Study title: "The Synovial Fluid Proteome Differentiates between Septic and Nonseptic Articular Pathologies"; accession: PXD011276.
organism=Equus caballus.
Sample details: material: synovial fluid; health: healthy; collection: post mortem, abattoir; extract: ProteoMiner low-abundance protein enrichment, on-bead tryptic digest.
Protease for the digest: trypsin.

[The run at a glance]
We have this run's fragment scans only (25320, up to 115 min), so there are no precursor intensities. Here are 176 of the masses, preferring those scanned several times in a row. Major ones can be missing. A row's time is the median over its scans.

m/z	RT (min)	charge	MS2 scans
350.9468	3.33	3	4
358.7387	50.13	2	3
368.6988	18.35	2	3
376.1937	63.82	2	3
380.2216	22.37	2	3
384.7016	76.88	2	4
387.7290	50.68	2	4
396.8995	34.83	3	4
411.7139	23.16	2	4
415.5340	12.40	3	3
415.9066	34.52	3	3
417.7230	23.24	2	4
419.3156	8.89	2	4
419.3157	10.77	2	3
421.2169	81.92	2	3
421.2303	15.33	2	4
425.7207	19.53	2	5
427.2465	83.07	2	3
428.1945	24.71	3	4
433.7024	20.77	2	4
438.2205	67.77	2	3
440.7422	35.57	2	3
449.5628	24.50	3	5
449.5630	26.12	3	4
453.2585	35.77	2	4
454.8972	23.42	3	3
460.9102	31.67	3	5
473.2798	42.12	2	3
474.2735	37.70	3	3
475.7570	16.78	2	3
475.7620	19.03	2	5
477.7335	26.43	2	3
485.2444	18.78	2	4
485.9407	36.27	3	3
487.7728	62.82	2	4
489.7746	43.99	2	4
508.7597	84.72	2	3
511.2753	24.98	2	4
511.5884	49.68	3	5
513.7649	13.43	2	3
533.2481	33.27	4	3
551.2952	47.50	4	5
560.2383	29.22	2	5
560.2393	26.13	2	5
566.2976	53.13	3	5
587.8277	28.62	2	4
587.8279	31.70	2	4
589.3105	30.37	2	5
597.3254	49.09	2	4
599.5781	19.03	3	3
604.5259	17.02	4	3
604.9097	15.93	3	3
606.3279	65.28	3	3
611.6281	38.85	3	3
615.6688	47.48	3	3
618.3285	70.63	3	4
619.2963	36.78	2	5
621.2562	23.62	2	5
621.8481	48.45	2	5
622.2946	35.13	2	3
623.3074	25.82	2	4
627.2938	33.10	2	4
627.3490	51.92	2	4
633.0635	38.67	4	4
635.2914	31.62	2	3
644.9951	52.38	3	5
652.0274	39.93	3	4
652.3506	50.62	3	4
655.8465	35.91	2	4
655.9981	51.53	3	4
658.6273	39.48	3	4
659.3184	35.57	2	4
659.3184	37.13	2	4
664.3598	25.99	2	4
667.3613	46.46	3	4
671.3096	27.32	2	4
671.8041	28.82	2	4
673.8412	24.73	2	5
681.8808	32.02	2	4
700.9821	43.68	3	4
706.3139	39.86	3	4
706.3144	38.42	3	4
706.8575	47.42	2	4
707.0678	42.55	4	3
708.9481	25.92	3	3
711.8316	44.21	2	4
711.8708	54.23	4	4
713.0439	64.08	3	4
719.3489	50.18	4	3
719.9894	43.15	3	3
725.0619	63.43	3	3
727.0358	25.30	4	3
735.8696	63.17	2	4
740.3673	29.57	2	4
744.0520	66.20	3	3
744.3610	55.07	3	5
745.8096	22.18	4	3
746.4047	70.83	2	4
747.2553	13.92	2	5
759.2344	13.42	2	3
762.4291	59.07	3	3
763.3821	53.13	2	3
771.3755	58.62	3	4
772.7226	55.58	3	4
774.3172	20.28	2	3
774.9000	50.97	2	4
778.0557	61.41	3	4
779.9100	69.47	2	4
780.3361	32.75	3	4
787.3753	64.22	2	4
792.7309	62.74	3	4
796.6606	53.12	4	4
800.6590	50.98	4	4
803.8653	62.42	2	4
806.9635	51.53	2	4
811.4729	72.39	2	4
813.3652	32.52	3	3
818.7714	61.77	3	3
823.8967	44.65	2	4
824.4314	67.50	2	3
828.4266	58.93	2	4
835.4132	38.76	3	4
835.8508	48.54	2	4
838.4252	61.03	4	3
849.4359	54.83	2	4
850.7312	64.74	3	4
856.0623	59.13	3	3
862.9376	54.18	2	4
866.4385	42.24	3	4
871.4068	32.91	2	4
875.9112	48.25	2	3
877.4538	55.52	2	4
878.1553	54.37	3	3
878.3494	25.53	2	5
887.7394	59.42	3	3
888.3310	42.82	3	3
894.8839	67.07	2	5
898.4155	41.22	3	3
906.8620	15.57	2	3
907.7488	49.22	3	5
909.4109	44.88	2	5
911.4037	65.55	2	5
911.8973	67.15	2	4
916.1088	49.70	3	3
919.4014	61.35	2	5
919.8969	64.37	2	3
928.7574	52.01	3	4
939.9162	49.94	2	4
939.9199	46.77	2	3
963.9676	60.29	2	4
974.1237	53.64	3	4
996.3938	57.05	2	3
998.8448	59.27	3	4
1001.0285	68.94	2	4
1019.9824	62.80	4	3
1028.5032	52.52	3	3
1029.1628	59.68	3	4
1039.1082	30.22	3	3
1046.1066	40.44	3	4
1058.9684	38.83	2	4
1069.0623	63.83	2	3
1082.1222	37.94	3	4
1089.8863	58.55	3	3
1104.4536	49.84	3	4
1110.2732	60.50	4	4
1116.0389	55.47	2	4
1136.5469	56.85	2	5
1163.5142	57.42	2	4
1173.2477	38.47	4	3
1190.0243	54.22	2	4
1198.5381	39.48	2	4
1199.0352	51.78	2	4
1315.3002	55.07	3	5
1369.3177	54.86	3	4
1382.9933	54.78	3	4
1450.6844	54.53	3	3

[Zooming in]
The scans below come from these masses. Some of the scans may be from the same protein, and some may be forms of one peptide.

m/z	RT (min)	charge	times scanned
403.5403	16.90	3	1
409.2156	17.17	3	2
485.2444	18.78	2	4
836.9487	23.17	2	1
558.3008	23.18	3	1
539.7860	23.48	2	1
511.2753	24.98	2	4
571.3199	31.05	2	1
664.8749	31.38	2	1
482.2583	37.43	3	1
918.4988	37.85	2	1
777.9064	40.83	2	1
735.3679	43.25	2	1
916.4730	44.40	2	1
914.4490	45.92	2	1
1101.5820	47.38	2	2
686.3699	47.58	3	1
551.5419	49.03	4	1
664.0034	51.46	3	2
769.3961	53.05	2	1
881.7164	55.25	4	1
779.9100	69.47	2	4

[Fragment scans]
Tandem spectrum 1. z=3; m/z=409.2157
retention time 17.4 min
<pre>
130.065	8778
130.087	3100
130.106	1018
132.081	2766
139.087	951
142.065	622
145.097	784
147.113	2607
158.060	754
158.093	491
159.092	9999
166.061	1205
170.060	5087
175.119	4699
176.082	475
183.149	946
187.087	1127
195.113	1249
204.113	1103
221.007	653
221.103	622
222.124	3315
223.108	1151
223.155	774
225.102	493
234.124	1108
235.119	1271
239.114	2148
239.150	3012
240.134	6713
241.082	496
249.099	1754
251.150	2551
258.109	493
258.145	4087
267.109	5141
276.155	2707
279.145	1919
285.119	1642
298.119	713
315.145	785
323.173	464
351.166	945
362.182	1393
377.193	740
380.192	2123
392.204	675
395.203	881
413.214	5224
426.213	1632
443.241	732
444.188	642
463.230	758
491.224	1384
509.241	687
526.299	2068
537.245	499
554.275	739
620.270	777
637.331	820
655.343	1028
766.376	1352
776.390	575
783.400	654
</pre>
Call: QKWQELHEK, probability 0.99
From: Apolipoprotein A-I (APOA1, A0A9L0RR06)
Peaks accounted for: y1-NH3 130.087, y1 147.113, immonium W 159.092, b3²⁺ 222.124, LH-CO internal 223.155, HE-CO internal 239.114, b2-H2O 239.150, b2-NH3 240.134, HE-H2O internal 249.099, LH internal 251.150, QE internal 258.109, y2-H2O 258.145, HE internal 267.109, y2 276.155, WQ internal 315.145, ELH-H2O internal 362.182, ELH internal 380.192, y6²⁺ 392.204, y3-H2O 395.203, y3 413.214, b3-NH3 426.213, b3 443.241, WQE internal 444.188, y4 526.299, b4-NH3 554.275, y5-H2O 637.331, y5 655.343, y6-NH3 766.376, y6 783.400

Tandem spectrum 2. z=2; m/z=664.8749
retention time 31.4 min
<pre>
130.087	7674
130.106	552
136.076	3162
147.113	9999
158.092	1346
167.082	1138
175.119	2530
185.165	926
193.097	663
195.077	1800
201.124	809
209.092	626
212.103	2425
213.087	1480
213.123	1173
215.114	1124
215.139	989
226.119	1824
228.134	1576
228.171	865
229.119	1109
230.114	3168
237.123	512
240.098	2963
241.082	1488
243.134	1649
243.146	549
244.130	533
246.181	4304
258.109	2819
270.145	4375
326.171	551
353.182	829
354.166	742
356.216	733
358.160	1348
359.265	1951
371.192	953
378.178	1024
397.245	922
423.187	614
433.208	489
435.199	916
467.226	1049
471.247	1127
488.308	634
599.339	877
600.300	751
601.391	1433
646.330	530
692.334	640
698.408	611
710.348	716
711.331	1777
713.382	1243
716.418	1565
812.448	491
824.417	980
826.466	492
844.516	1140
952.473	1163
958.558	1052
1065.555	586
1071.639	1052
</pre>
Call: QELNKDLELVK, probability 0.99
From: Apolipoprotein A-I (APOA1, A0A9L0RR06)
Peaks accounted for: y1-NH3 130.087, y1 147.113, DL-CO internal 201.124, EL-CO internal 215.139, LN internal 228.134, y2-H2O 228.171, DL internal 229.119, a2 230.114, b2-H2O 240.098, b2-NH3 241.082, EL internal 243.134, NK internal 243.146, KD internal 244.130, y2 246.181, b2 258.109, b3-H2O 353.182, b3-NH3 354.166, LEL internal 356.216, DLE internal 358.160, y3 359.265, b3 371.192, b4-H2O 467.226, DLEL internal 471.247, y4 488.308, y5 601.391, y6-H2O 698.408, b6-H2O 710.348, b6-NH3 711.331, y6 716.418, b7-NH3 824.417, y7 844.516, b8-H2O 952.473, y8 958.558, b9-H2O 1065.555, y9 1071.639

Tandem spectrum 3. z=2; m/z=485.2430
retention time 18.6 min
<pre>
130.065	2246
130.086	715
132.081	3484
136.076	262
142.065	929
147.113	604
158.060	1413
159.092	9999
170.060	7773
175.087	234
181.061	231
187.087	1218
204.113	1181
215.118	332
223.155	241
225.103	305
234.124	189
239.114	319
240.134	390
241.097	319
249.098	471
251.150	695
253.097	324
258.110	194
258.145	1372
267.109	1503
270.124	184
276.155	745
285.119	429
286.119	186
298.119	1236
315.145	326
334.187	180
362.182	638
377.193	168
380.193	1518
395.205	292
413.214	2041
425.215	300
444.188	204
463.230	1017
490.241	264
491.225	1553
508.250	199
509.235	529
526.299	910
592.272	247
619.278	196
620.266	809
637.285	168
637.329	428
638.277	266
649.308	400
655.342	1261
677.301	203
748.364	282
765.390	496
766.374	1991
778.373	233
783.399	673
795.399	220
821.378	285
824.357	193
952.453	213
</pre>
Relative to scan 1, the neutral mass is about 256.15 Da lighter. Shared peaks include that scan's y1, y2, y3, y4, y5 and y6.
Call: WQELHEK, probability 0.99
From: Apolipoprotein A-I (APOA1, A0A9L0RR06)
Peaks accounted for: y1-NH3 130.086, y1 147.113, immonium W 159.092, LH-CO internal 223.155, HE-CO internal 239.114, HE-H2O internal 249.098, LH internal 251.150, QE internal 258.110, y2-H2O 258.145, HE internal 267.109, y2 276.155, b2-NH3 298.119, b2 315.145, ELH-H2O internal 362.182, ELH internal 380.193, y3-H2O 395.205, y3 413.214, b3 444.188, QELH internal 508.250, ELHE internal 509.235, y4 526.299, y5-H2O 637.329, y5 655.342, b5-NH3 677.301, y6-H2O 765.390, y6-NH3 766.374, y6 783.399

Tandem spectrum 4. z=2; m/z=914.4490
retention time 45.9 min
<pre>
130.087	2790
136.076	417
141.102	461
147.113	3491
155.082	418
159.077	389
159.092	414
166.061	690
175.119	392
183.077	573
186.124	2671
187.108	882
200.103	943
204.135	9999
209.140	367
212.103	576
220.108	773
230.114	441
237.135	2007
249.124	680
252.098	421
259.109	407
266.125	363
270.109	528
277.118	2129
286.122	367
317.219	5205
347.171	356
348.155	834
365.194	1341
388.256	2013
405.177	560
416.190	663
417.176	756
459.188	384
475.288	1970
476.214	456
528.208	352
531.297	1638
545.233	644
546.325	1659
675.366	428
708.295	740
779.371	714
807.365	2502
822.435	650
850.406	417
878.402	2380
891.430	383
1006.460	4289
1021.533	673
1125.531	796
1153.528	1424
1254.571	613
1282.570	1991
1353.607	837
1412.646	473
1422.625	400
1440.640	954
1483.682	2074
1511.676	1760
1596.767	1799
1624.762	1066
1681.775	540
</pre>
Call: DSGREYVAQFEASALGK, probability 0.99
From: Apolipoprotein A-I (APOA1, A0A9L0RR06)
Peaks accounted for: y1-NH3 130.087, immonium Y 136.076, y1 147.113, AS internal 159.077, y2-H2O 186.124, y2-NH3 187.108, AQ internal 200.103, y2 204.135, ASA-H2O internal 212.103, ASA internal 230.114, FE-CO internal 249.124, FE-H2O internal 259.109, FE internal 277.118, y3 317.219, AQF internal 347.171, FEA internal 348.155, y4 388.256, QFE internal 405.177, b4 416.190, y5 475.288, AQFE internal 476.214, b5-NH3 528.208, b5 545.233, y6 546.325, y7 675.366, b6 708.295, a7 779.371, b7 807.365, y8 822.435, a8 850.406, b8 878.402, b9 1006.460, y10 1021.533, a10 1125.531, b10 1153.528, a11 1254.571, b11 1282.570, b12 1353.607, a13 1412.646, b13-H2O 1422.625, b13 1440.640, a14 1483.682, b14 1511.676, a15 1596.767, b15 1624.762, b16 1681.775

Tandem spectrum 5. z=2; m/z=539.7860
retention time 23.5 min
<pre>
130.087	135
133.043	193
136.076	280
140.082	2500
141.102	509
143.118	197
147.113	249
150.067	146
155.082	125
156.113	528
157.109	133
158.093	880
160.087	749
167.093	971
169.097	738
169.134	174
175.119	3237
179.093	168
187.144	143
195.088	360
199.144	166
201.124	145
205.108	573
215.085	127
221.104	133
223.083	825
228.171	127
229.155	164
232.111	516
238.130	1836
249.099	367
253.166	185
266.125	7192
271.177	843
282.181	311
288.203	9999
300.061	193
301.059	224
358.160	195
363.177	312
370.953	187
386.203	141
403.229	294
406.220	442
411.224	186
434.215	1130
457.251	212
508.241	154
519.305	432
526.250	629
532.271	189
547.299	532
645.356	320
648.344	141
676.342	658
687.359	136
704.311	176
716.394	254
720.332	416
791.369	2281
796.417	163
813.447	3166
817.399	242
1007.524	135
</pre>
Call: AH[+57.0215]PALEDLR, probability 0.50 / [+57.0215]-AHPALEDLR, probability 0.40
From: Apolipoprotein A-I (APOA1, A0A9L0RR06)
Fragments explained for the first candidate: PA-CO internal 141.102, y1-H2O 157.109, y1-NH3 158.093, PA internal 169.097, y1 175.119, a2 238.130, b2 266.125, y2-NH3 271.177, PAL internal 282.181, y2 288.203, LED internal 358.160, b3 363.177, y3-NH3 386.203, y3 403.229, a4 406.220, PALE internal 411.224, b4 434.215, a5 519.305, PALED internal 526.250, y4 532.271, b5 547.299, y5 645.356, a6 648.344, b6 676.342, y6 716.394, b7 791.369, y7-NH3 796.417, y7 813.447, y8 1007.524

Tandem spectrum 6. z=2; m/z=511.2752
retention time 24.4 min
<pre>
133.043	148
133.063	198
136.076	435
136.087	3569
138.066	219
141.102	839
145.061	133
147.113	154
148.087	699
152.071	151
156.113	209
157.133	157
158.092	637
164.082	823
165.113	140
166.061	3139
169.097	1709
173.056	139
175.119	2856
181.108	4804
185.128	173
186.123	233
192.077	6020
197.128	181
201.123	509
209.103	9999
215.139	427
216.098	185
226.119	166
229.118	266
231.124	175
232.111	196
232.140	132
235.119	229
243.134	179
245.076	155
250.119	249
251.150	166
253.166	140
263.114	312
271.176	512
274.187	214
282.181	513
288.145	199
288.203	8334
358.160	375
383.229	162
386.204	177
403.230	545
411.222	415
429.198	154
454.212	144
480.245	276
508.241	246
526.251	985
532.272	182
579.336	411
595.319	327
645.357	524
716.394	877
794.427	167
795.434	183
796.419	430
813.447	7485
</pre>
Call: AHPALEDLR, probability 0.99
From: Apolipoprotein A-I (APOA1, A0A9L0RR06)
Peaks accounted for: PA-CO internal 141.102, AL-CO internal 157.133, y1-NH3 158.092, PA internal 169.097, y1 175.119, a2 181.108, AL internal 185.128, DL-CO internal 201.123, b2 209.103, LE-CO internal 215.139, DL internal 229.118, HP internal 235.119, LE internal 243.134, ED internal 245.076, y2-NH3 271.176, PAL internal 282.181, b3-H2O 288.145, y2 288.203, LED internal 358.160, y3-NH3 386.204, y3 403.230, PALE internal 411.222, ALED internal 429.198, PALED internal 526.251, y4 532.272, y5 645.357, y6 716.394, y7-H2O 795.434, y7-NH3 796.419, y7 813.447

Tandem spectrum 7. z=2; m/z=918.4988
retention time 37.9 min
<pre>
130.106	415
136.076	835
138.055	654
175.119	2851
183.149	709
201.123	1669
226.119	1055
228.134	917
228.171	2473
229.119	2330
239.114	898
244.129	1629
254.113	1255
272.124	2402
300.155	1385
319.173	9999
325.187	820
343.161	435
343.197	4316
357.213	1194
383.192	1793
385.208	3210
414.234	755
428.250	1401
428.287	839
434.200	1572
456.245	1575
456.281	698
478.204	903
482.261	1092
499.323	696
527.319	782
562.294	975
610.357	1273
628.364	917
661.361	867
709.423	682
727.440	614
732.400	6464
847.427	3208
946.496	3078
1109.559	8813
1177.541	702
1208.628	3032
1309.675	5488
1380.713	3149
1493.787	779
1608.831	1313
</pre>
Call: VKDLATVYVDAVKDSGR, probability 0.99
From: Apolipoprotein A-I (APOA1, A0A9L0RR06)
Peaks accounted for: immonium Y 136.076, y1 175.119, TV internal 201.123, b2 228.171, DL internal 229.119, KD internal 244.129, DLA internal 300.155, y3 319.173, b3-H2O 325.187, b3 343.197, KDL internal 357.213, VDAV internal 385.208, DAVK internal 414.234, KDLA internal 428.250, a4 428.287, y4 434.200, b4 456.281, a5 499.323, b5 527.319, y5 562.294, b6-H2O 610.357, b6 628.364, y6 661.361, b7-H2O 709.423, b7 727.440, y7 732.400, y8 847.427, y9 946.496, y10 1109.559, y11 1208.628, y12 1309.675, y13 1380.713, y14 1493.787, y15 1608.831

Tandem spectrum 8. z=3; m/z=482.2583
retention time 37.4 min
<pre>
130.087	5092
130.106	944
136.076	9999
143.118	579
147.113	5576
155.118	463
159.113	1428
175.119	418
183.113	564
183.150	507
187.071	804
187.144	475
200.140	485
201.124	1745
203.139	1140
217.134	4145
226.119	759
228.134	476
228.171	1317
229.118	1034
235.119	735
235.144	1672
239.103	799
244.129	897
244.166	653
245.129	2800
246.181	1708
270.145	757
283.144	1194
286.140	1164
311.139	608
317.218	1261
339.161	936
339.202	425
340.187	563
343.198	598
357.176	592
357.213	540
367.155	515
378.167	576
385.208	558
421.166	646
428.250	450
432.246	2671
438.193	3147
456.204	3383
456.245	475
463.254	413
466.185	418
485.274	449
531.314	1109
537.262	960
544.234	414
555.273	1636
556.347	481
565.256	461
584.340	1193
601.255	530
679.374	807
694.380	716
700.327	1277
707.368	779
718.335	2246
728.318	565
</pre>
Relative to scan 7, this peptide measures about 391.23 Da lighter. The peaks in common include scan 7's b2 and b3. Shifted by that mass: that scan's y8 to 456.204 (y4 here), y9 to 555.273 (y5 here), y10 to 718.335 (y6 here).
Call: VKDLATVYVDAVK + an aluminium ion in place of three protons (+23.958 Da) (site open), probability 0.90
From: Apolipoprotein A-I (APOA1, A0A9L0RR06)
Peaks accounted for: y1-NH3 130.087, immonium Y 136.076, y1 147.113, y3²⁺ 159.113, TV-H2O internal 183.113, TV internal 201.124, b2 228.171, DL internal 229.118, KD internal 244.129, y2 246.181, y3 317.218, b3 343.198, KDL internal 357.213, KDLA internal 428.250, y4-H2O 438.193, y4 456.204, TVYV internal 463.254, y5-H2O 537.262, y5 555.273, y6-H2O 700.327, y6 718.335

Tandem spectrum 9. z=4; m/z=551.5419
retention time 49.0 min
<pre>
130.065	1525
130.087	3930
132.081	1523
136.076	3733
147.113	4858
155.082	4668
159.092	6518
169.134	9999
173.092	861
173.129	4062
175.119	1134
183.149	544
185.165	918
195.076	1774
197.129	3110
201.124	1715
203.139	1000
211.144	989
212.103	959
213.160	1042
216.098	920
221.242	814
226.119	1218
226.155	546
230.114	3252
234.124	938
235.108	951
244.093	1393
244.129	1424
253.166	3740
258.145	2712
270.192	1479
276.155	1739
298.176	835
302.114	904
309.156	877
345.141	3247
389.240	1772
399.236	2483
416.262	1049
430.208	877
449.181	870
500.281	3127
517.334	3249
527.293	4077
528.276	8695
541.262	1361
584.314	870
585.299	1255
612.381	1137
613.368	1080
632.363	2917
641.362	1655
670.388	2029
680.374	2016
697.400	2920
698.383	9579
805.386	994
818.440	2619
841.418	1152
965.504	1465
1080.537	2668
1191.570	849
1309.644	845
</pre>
Call: LREQ[+0.9840]LGPVTQDFWDKLEK, probability 0.95
From: Apolipoprotein A-I (APOA1, A0A9L0RR06)
Peaks accounted for: y1-NH3 130.087, y1 147.113, GP internal 155.082, immonium W 159.092, PV-CO internal 169.134, VT-CO internal 173.129, PV internal 197.129, VT internal 201.124, TQ-H2O internal 212.103, QD-CO internal 216.098, TQ internal 230.114, QD internal 244.093, DK internal 244.129, b2-NH3 253.166, y2-H2O 258.145, b2 270.192, y2 276.155, PVT internal 298.176, WD internal 302.114, TQD internal 345.141, y3 389.240, b3 399.236, WDK internal 430.208, DFW internal 449.181, a4 500.281, y4 517.334, b4 528.276, PVTQD internal 541.262, a5 613.368, y5 632.363, b5 641.362, a6 670.388, b6-H2O 680.374, b6 698.383, y6 818.440, y7 965.504, y8 1080.537, y9-NH3 1191.570, y10 1309.644

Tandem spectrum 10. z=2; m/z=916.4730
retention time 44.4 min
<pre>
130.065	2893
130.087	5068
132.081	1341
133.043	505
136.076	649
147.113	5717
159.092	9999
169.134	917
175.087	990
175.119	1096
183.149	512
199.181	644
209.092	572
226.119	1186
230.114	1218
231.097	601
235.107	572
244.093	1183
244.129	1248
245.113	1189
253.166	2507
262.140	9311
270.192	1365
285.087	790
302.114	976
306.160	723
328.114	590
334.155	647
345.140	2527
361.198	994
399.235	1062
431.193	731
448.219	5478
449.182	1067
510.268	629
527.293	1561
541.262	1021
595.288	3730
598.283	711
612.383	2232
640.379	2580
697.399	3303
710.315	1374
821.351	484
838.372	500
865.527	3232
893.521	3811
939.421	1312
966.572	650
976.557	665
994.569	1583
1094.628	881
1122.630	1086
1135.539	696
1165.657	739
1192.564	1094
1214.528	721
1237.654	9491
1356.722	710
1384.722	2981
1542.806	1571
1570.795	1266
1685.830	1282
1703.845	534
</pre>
Compared with scan 9, the neutral mass is about 371.21 Da lighter. Recurring here: that scan's b2, b3 and y1.
Call: LREQLGPVTQDFWDK, probability 0.99
From: Apolipoprotein A-I (APOA1, A0A9L0RR06)
Peaks accounted for: y1-NH3 130.087, y1 147.113, immonium W 159.092, TQ internal 230.114, QD internal 244.093, y2-H2O 244.129, y2-NH3 245.113, b2-NH3 253.166, y2 262.140, b2 270.192, WD internal 302.114, FW-CO internal 306.160, FW internal 334.155, TQD internal 345.140, b3 399.235, y3-NH3 431.193, y3 448.219, DFW internal 449.182, b4-NH3 510.268, b4 527.293, PVTQD internal 541.262, y4 595.288, a5 612.383, b5 640.379, b6 697.399, y5 710.315, y6-NH3 821.351, y6 838.372, a8 865.527, b8 893.521, y7 939.421, a9 966.572, b9-H2O 976.557, b9 994.569, a10 1094.628, b10 1122.630, y9 1135.539, y10 1192.564, b11 1237.654, a12 1356.722, b12 1384.722, a13 1542.806, b13 1570.795, b14 1685.830

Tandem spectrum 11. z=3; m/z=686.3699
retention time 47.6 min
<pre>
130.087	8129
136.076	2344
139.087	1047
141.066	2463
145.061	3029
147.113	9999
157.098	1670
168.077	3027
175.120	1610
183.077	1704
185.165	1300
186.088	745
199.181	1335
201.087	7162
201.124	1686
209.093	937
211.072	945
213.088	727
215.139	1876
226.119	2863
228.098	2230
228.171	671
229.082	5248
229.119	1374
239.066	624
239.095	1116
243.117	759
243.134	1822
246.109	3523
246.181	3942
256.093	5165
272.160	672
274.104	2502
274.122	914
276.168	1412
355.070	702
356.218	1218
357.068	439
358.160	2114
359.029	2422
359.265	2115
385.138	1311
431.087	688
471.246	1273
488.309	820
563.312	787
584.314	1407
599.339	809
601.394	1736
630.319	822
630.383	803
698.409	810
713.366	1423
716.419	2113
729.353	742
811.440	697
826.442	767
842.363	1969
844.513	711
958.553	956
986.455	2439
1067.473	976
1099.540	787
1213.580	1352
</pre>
Relative to scan 2, the neutral mass is about 728.35 Da heavier. The peaks in common include that scan's y1, y2, y3, y4, y5, y6, y7 and y8. Moved by the same mass: that scan's b2 to 986.455 (b8 here), b3 to 1099.540 (b9 here).
Call: [+57.0215]-DTEGLRQELNKDLELVK, probability 0.75
From: Apolipoprotein A-I (APOA1, A0A9L0RR06), if the peptide is right
Peaks accounted for: y1-NH3 130.087, a1 145.061, y1 147.113, DL-CO internal 201.124, EL-CO internal 215.139, y2-H2O 228.171, DL internal 229.119, EL internal 243.134, a2 246.109, y2 246.181, b2-H2O 256.093, b2 274.104, LEL internal 356.218, DLE internal 358.160, y3 359.265, b3-H2O 385.138, DLEL internal 471.246, y4 488.309, y5 601.394, y6-H2O 698.409, y6 716.419, b6 729.353, y7 844.513, y8 958.553, b8 986.455, b9 1099.540, b10 1213.580

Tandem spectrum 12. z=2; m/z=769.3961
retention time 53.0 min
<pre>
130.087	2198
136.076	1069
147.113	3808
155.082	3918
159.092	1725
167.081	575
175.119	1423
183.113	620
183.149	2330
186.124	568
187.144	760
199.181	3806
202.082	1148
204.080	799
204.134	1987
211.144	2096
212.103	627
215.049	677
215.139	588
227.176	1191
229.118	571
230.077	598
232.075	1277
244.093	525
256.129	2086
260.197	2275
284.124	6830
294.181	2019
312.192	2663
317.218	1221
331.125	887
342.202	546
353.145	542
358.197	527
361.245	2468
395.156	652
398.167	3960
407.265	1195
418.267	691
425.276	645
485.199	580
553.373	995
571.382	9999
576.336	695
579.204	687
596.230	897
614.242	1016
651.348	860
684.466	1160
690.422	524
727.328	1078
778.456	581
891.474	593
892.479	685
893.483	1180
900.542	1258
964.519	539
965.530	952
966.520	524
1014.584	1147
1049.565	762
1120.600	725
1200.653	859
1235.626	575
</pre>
Call: [-17.0265]-QEPGENSEIPLTLK, probability 0.90
From: Glutathione peroxidase (GPX3, A0A9L0SW24)
Peaks accounted for: y1-NH3 130.087, y1 147.113, y2 260.197, EPG internal 284.124, PLT-H2O internal 294.181, PLT internal 312.192, ENS internal 331.125, y3 361.245, b4 395.156, PGEN internal 398.167, IPLT internal 425.276, PGENS internal 485.199, y5-H2O 553.373, y5 571.382, PGENSE internal 614.242, y6 684.466, y8 900.542, y9 1014.584, y11 1200.653

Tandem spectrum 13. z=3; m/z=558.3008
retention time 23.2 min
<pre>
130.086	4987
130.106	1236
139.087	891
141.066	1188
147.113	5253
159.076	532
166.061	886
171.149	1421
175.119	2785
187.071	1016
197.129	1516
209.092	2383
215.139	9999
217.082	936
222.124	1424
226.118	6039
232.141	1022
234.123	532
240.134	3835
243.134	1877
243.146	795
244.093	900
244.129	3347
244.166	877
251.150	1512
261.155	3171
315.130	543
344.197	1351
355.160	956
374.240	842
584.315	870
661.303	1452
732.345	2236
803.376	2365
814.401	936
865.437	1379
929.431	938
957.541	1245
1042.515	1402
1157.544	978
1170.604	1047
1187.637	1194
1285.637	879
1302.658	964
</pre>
Call: LEKDTEGLRQELNK, probability 0.99
From: Apolipoprotein A-I (APOA1, A0A9L0RR06)
Peaks accounted for: y1-NH3 130.086, y1 147.113, a2 215.139, DT internal 217.082, b2 243.134, y2-H2O 243.146, y2-NH3 244.129, y2 261.155, y3 374.240, y8 957.541, b10 1170.604, y10 1187.637, y11-NH3 1285.637, y11 1302.658
Likely co-fragmented peptide: ADQAANEWGR (2+, m/z 559.25): y1 175.119, b2 187.071, y2 232.141, b3 315.130, y5 661.303, y6 732.345, y7 803.376

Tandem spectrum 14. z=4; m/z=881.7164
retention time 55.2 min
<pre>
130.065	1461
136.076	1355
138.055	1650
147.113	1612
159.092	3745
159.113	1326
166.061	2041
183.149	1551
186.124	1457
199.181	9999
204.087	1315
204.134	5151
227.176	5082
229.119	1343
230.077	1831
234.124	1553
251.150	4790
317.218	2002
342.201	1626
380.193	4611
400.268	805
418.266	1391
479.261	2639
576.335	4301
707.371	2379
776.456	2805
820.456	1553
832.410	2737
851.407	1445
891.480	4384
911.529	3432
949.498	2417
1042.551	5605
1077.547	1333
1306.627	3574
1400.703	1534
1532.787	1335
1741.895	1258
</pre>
Call: EYVAQFEASALGKQLNLKLLDNWDSLGTTLGK as its M+1 isotope, probability 0.45 / EYVAQFEASALGKQLN[+0.9840]LKLLDNWDSLGTTLGK, probability 0.30 / EYVAQ[+0.9840]FEASALGKQLNLKLLDNWDSLGTTLGK, probability 0.05 / EYVAQFEASALGKQ[+0.9840]LNLKLLDNWDSLGTTLGK, probability 0.05
From: Apolipoprotein A-I (APOA1, A0A9L0RR06)
Fragments explained for the first candidate: immonium Y 136.076, y1 147.113, immonium W 159.092, y3²⁺ 159.113, y2-H2O 186.124, y2 204.134, y3 317.218, LLD internal 342.201, y4 418.266, y6 576.335, y8 776.456, y9 891.480, y12 1306.627, y14 1532.787

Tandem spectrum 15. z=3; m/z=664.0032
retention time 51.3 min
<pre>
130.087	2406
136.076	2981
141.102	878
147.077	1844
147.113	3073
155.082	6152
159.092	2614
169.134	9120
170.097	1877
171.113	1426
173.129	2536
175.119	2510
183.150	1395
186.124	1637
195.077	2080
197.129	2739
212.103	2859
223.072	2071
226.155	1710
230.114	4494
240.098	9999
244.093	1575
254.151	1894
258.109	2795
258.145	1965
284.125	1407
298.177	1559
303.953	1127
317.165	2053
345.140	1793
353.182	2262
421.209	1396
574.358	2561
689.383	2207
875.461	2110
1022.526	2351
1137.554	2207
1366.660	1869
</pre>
Call: EQLGPVTQDFWDK[+57.0215]LEK, probability 0.65 / EQLGPVTQDFWDKLE[+57.0215]K, probability 0.05
From: Apolipoprotein A-I (APOA1, A0A9L0RR06), if the peptide is right
Fragments explained for the first candidate: y1-NH3 130.087, y1 147.113, GP internal 155.082, immonium W 159.092, PV-CO internal 169.134, LG internal 171.113, PV internal 197.129, a2 230.114, b2-H2O 240.098, QD internal 244.093, GPV internal 254.151, b2 258.109, y2-H2O 258.145, PVT internal 298.177, TQD internal 345.140, b3-H2O 353.182, y4 574.358, y5 689.383, y6 875.461, y7 1022.526, y8 1137.554, y10 1366.660

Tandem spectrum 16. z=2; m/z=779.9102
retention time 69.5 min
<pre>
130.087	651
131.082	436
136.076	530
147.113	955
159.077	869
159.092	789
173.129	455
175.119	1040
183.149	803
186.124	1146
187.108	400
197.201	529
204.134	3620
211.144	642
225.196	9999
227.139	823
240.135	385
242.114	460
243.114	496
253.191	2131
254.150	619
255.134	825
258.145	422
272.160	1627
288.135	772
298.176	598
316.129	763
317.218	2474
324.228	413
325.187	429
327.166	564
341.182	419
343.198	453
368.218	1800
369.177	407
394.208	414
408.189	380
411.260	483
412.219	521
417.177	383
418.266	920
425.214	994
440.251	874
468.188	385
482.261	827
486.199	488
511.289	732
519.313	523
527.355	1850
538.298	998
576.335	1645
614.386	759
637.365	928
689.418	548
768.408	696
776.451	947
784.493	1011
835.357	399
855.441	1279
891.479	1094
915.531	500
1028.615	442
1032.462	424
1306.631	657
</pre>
Call: [+26.0157]-LLDNWDSLGTTLGK, probability 0.90
From: Apolipoprotein A-I (APOA1, A0A9L0RR06)
Peaks accounted for: y1-NH3 130.087, GT-CO internal 131.082, y1 147.113, GT internal 159.077, immonium W 159.092, y2-H2O 186.124, y2-NH3 187.108, y2 204.134, a2 225.196, SLG-H2O internal 240.135, b2 253.191, LGT-H2O internal 254.150, SLG internal 258.145, LGT internal 272.160, y3 317.218, b3 368.218, y4 418.266, b4 482.261, y5 519.313, y6 576.335, y7 689.418, y8 776.451, y9 891.479, y12 1306.631

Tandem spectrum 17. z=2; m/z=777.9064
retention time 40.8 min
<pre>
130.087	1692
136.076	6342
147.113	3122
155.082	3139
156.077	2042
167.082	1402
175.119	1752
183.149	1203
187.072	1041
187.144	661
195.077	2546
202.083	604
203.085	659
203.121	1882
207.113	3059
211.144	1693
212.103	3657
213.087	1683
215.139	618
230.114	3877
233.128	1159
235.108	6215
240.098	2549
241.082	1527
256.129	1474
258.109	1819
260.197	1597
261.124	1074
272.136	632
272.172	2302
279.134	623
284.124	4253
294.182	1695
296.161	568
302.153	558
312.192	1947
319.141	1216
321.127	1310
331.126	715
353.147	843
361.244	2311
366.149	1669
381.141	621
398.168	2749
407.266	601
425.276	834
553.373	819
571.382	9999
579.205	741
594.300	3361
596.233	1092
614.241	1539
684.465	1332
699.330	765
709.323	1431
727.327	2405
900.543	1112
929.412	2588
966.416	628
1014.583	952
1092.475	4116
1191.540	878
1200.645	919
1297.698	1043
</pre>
Against scan 12, the neutral mass is about 17.02 Da heavier. The peaks in common include that scan's y1, y2, y3, y5, y6, y8, y9 and y11.
Call: QEPGENSEIPLTLK, probability 0.99
From: Glutathione peroxidase (GPX3, A0A9L0SW24)
Peaks accounted for: y1-NH3 130.087, y1 147.113, a2 230.114, b2-H2O 240.098, b2-NH3 241.082, b2 258.109, y2 260.197, EPG internal 284.124, PLT-H2O internal 294.182, PLT internal 312.192, ENS internal 331.126, y3 361.244, PGEN internal 398.168, IPLT internal 425.276, y5-H2O 553.373, y5 571.382, PGENSE internal 614.241, y6 684.465, y8 900.543, b9-H2O 966.416, y9 1014.583, y11 1200.645, y12 1297.698

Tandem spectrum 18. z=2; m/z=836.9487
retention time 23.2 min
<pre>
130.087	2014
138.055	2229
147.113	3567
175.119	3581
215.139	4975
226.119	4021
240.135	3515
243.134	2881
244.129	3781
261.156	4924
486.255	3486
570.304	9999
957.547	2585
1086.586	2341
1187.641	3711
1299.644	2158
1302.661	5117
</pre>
Same neutral mass as scan 13, in a different charge state and at about the same time. Shared peaks include that scan's b2, y1, y2, y8, y10 and y11.
Call: LEKDTEGLRQELNK, probability 0.99
From: Apolipoprotein A-I (APOA1, A0A9L0RR06)
Peaks accounted for: y1-NH3 130.087, y1 147.113, a2 215.139, b2 243.134, y2-NH3 244.129, y2 261.156, b4 486.255, y8 957.547, y9 1086.586, y10 1187.641, b11 1299.644, y11 1302.661

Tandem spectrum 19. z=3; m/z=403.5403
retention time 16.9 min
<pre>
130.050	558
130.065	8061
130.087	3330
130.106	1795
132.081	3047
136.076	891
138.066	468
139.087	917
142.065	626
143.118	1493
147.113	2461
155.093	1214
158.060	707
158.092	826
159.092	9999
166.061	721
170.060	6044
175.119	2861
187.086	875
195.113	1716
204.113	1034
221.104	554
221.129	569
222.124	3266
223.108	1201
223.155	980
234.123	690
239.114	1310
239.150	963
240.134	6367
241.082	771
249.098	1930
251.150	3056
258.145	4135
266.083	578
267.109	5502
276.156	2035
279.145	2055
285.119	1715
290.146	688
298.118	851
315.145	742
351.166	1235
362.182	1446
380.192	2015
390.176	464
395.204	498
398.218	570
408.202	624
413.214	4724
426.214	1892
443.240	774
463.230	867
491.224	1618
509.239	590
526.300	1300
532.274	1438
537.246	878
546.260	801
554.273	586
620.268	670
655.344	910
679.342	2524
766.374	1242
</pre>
Compared with scan 1, the neutral mass is about 17.03 Da lighter. The peaks in common include scan 1's y1, y2, y3, y4 and y5. Moved by the same mass: that scan's b3 to 426.214.
Call: [-17.0265]-QKWQELHEK, probability 0.99
From: Apolipoprotein A-I (APOA1, A0A9L0RR06)
Peaks accounted for: y1-NH3 130.087, y1 147.113, immonium W 159.092, b2-H2O 222.124, b2-NH3 223.108, b2 240.134, y2-H2O 258.145, y2 276.156, ELH-H2O internal 362.182, ELH internal 380.192, y3-H2O 395.204, a3 398.218, b3-H2O 408.202, y3 413.214, b3 426.214, KWQ internal 443.240, ELHE internal 509.239, y4 526.300, b4-NH3 537.246, b4 554.273, y5 655.344, y6-NH3 766.374

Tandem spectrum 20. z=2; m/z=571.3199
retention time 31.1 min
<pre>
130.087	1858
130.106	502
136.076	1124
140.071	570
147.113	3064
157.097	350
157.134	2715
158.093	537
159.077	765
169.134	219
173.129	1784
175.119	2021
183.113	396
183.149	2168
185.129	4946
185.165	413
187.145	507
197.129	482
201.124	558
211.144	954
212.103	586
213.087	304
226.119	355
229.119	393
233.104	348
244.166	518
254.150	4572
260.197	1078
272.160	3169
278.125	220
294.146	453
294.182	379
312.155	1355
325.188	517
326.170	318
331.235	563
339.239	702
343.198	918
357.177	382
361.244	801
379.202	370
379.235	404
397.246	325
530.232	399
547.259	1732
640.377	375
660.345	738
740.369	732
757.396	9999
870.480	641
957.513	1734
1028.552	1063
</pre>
Call: IASLPINNGSR, probability 0.99
From: Sorting nexin-1 (SNX1, A0A5F5PGU1)
Peaks accounted for: a2 157.134, y1-NH3 158.093, AS internal 159.077, SL-CO internal 173.129, y1 175.119, SL-H2O internal 183.113, LP-CO internal 183.149, b2 185.129, SL internal 201.124, LP internal 211.144, a3 244.166, b3-H2O 254.150, b3 272.160, PIN internal 325.188, y7²⁺ 379.202, y5-NH3 530.232, y5 547.259, y6 660.345, y7-NH3 740.369, y7 757.396, y8 870.480, y9 957.513, y10 1028.552

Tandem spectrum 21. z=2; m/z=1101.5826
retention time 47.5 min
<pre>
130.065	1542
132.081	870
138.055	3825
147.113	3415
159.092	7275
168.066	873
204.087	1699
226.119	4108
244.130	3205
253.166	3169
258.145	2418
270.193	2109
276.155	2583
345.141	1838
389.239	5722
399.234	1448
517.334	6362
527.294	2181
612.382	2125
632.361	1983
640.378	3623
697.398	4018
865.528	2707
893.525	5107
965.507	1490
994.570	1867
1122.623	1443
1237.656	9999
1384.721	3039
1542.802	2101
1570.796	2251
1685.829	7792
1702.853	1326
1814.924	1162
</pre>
Compared with scan 9, this peptide measures about 0.99 Da lighter. Shared peaks include that scan's b2, b3, y1, y2, y3, y4, y5 and y7. Shifted by that mass: that scan's b4 to 527.294, b5 to 640.378, b6 to 697.398.
Call: LREQLGPVTQDFWDKLEK, probability 0.99
From: Apolipoprotein A-I (APOA1, A0A9L0RR06)
Peaks accounted for: y1 147.113, immonium W 159.092, DK internal 244.130, b2-NH3 253.166, y2-H2O 258.145, b2 270.193, y2 276.155, TQD internal 345.141, y3 389.239, b3 399.234, y4 517.334, b4 527.294, a5 612.382, y5 632.361, b5 640.378, b6 697.398, a8 865.528, b8 893.525, y7 965.507, b9 994.570, b10 1122.623, b11 1237.656, b12 1384.721, a13 1542.802, b13 1570.796, b14 1685.829

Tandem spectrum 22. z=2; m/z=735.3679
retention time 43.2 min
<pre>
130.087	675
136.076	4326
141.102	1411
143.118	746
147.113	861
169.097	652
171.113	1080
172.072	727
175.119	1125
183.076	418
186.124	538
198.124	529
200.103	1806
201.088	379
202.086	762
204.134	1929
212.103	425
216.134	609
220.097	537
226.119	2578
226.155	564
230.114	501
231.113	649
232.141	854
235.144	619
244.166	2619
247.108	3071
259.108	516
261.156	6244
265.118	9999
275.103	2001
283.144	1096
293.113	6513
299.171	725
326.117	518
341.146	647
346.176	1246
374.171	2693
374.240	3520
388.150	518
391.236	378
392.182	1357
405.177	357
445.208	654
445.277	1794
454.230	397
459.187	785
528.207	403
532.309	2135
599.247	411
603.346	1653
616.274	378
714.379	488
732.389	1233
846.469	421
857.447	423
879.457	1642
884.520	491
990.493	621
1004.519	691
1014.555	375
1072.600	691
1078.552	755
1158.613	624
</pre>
Call: none found

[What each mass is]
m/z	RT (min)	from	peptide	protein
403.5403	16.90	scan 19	[-17.0265]-QKWQELHEK	APOA1
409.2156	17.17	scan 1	QKWQELHEK	APOA1
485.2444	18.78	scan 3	WQELHEK	APOA1
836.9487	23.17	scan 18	LEKDTEGLRQELNK	APOA1
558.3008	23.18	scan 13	LEKDTEGLRQELNK	APOA1
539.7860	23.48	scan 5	AH[+57.0215]PALEDLR (site uncertain)	APOA1
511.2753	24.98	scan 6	AHPALEDLR	APOA1
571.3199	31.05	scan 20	IASLPINNGSR	SNX1
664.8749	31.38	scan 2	QELNKDLELVK	APOA1
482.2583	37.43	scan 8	VKDLATVYVDAVK, carrying an aluminium ion in place of three protons (+23.958 Da) at an undetermined site	APOA1
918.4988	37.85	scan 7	VKDLATVYVDAVKDSGR	APOA1
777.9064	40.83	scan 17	QEPGENSEIPLTLK	GPX3
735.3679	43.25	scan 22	unassigned	-
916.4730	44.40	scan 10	LREQLGPVTQDFWDK	APOA1
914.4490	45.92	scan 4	DSGREYVAQFEASALGK	APOA1
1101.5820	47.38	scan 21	LREQLGPVTQDFWDKLEK	APOA1
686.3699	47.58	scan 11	[+57.0215]-DTEGLRQELNKDLELVK (uncertain)	APOA1, if the peptide is right
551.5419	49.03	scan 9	LREQ[+0.9840]LGPVTQDFWDKLEK	APOA1
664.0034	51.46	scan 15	EQLGPVTQDFWDK[+57.0215]LEK (uncertain)	APOA1, if the peptide is right
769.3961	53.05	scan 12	[-17.0265]-QEPGENSEIPLTLK	GPX3
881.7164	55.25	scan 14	EYVAQFEASALGKQLNLKLLDNWDSLGTTLGK as its M+1 isotope (uncertain)	APOA1
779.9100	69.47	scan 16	[+26.0157]-LLDNWDSLGTTLGK	APOA1

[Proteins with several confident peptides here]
- Scans 1, 2, 3, 4, 5, 6, 7, 8, 9, 10, 13, 14, 16, 18, 19 and 21: 12 peptides of Apolipoprotein A-I (APOA1, A0A9L0RR06). These scans cover residues 34-117, 140-148 and 215-223 of its 251 residues. Scans 11 and 15 may belong here too.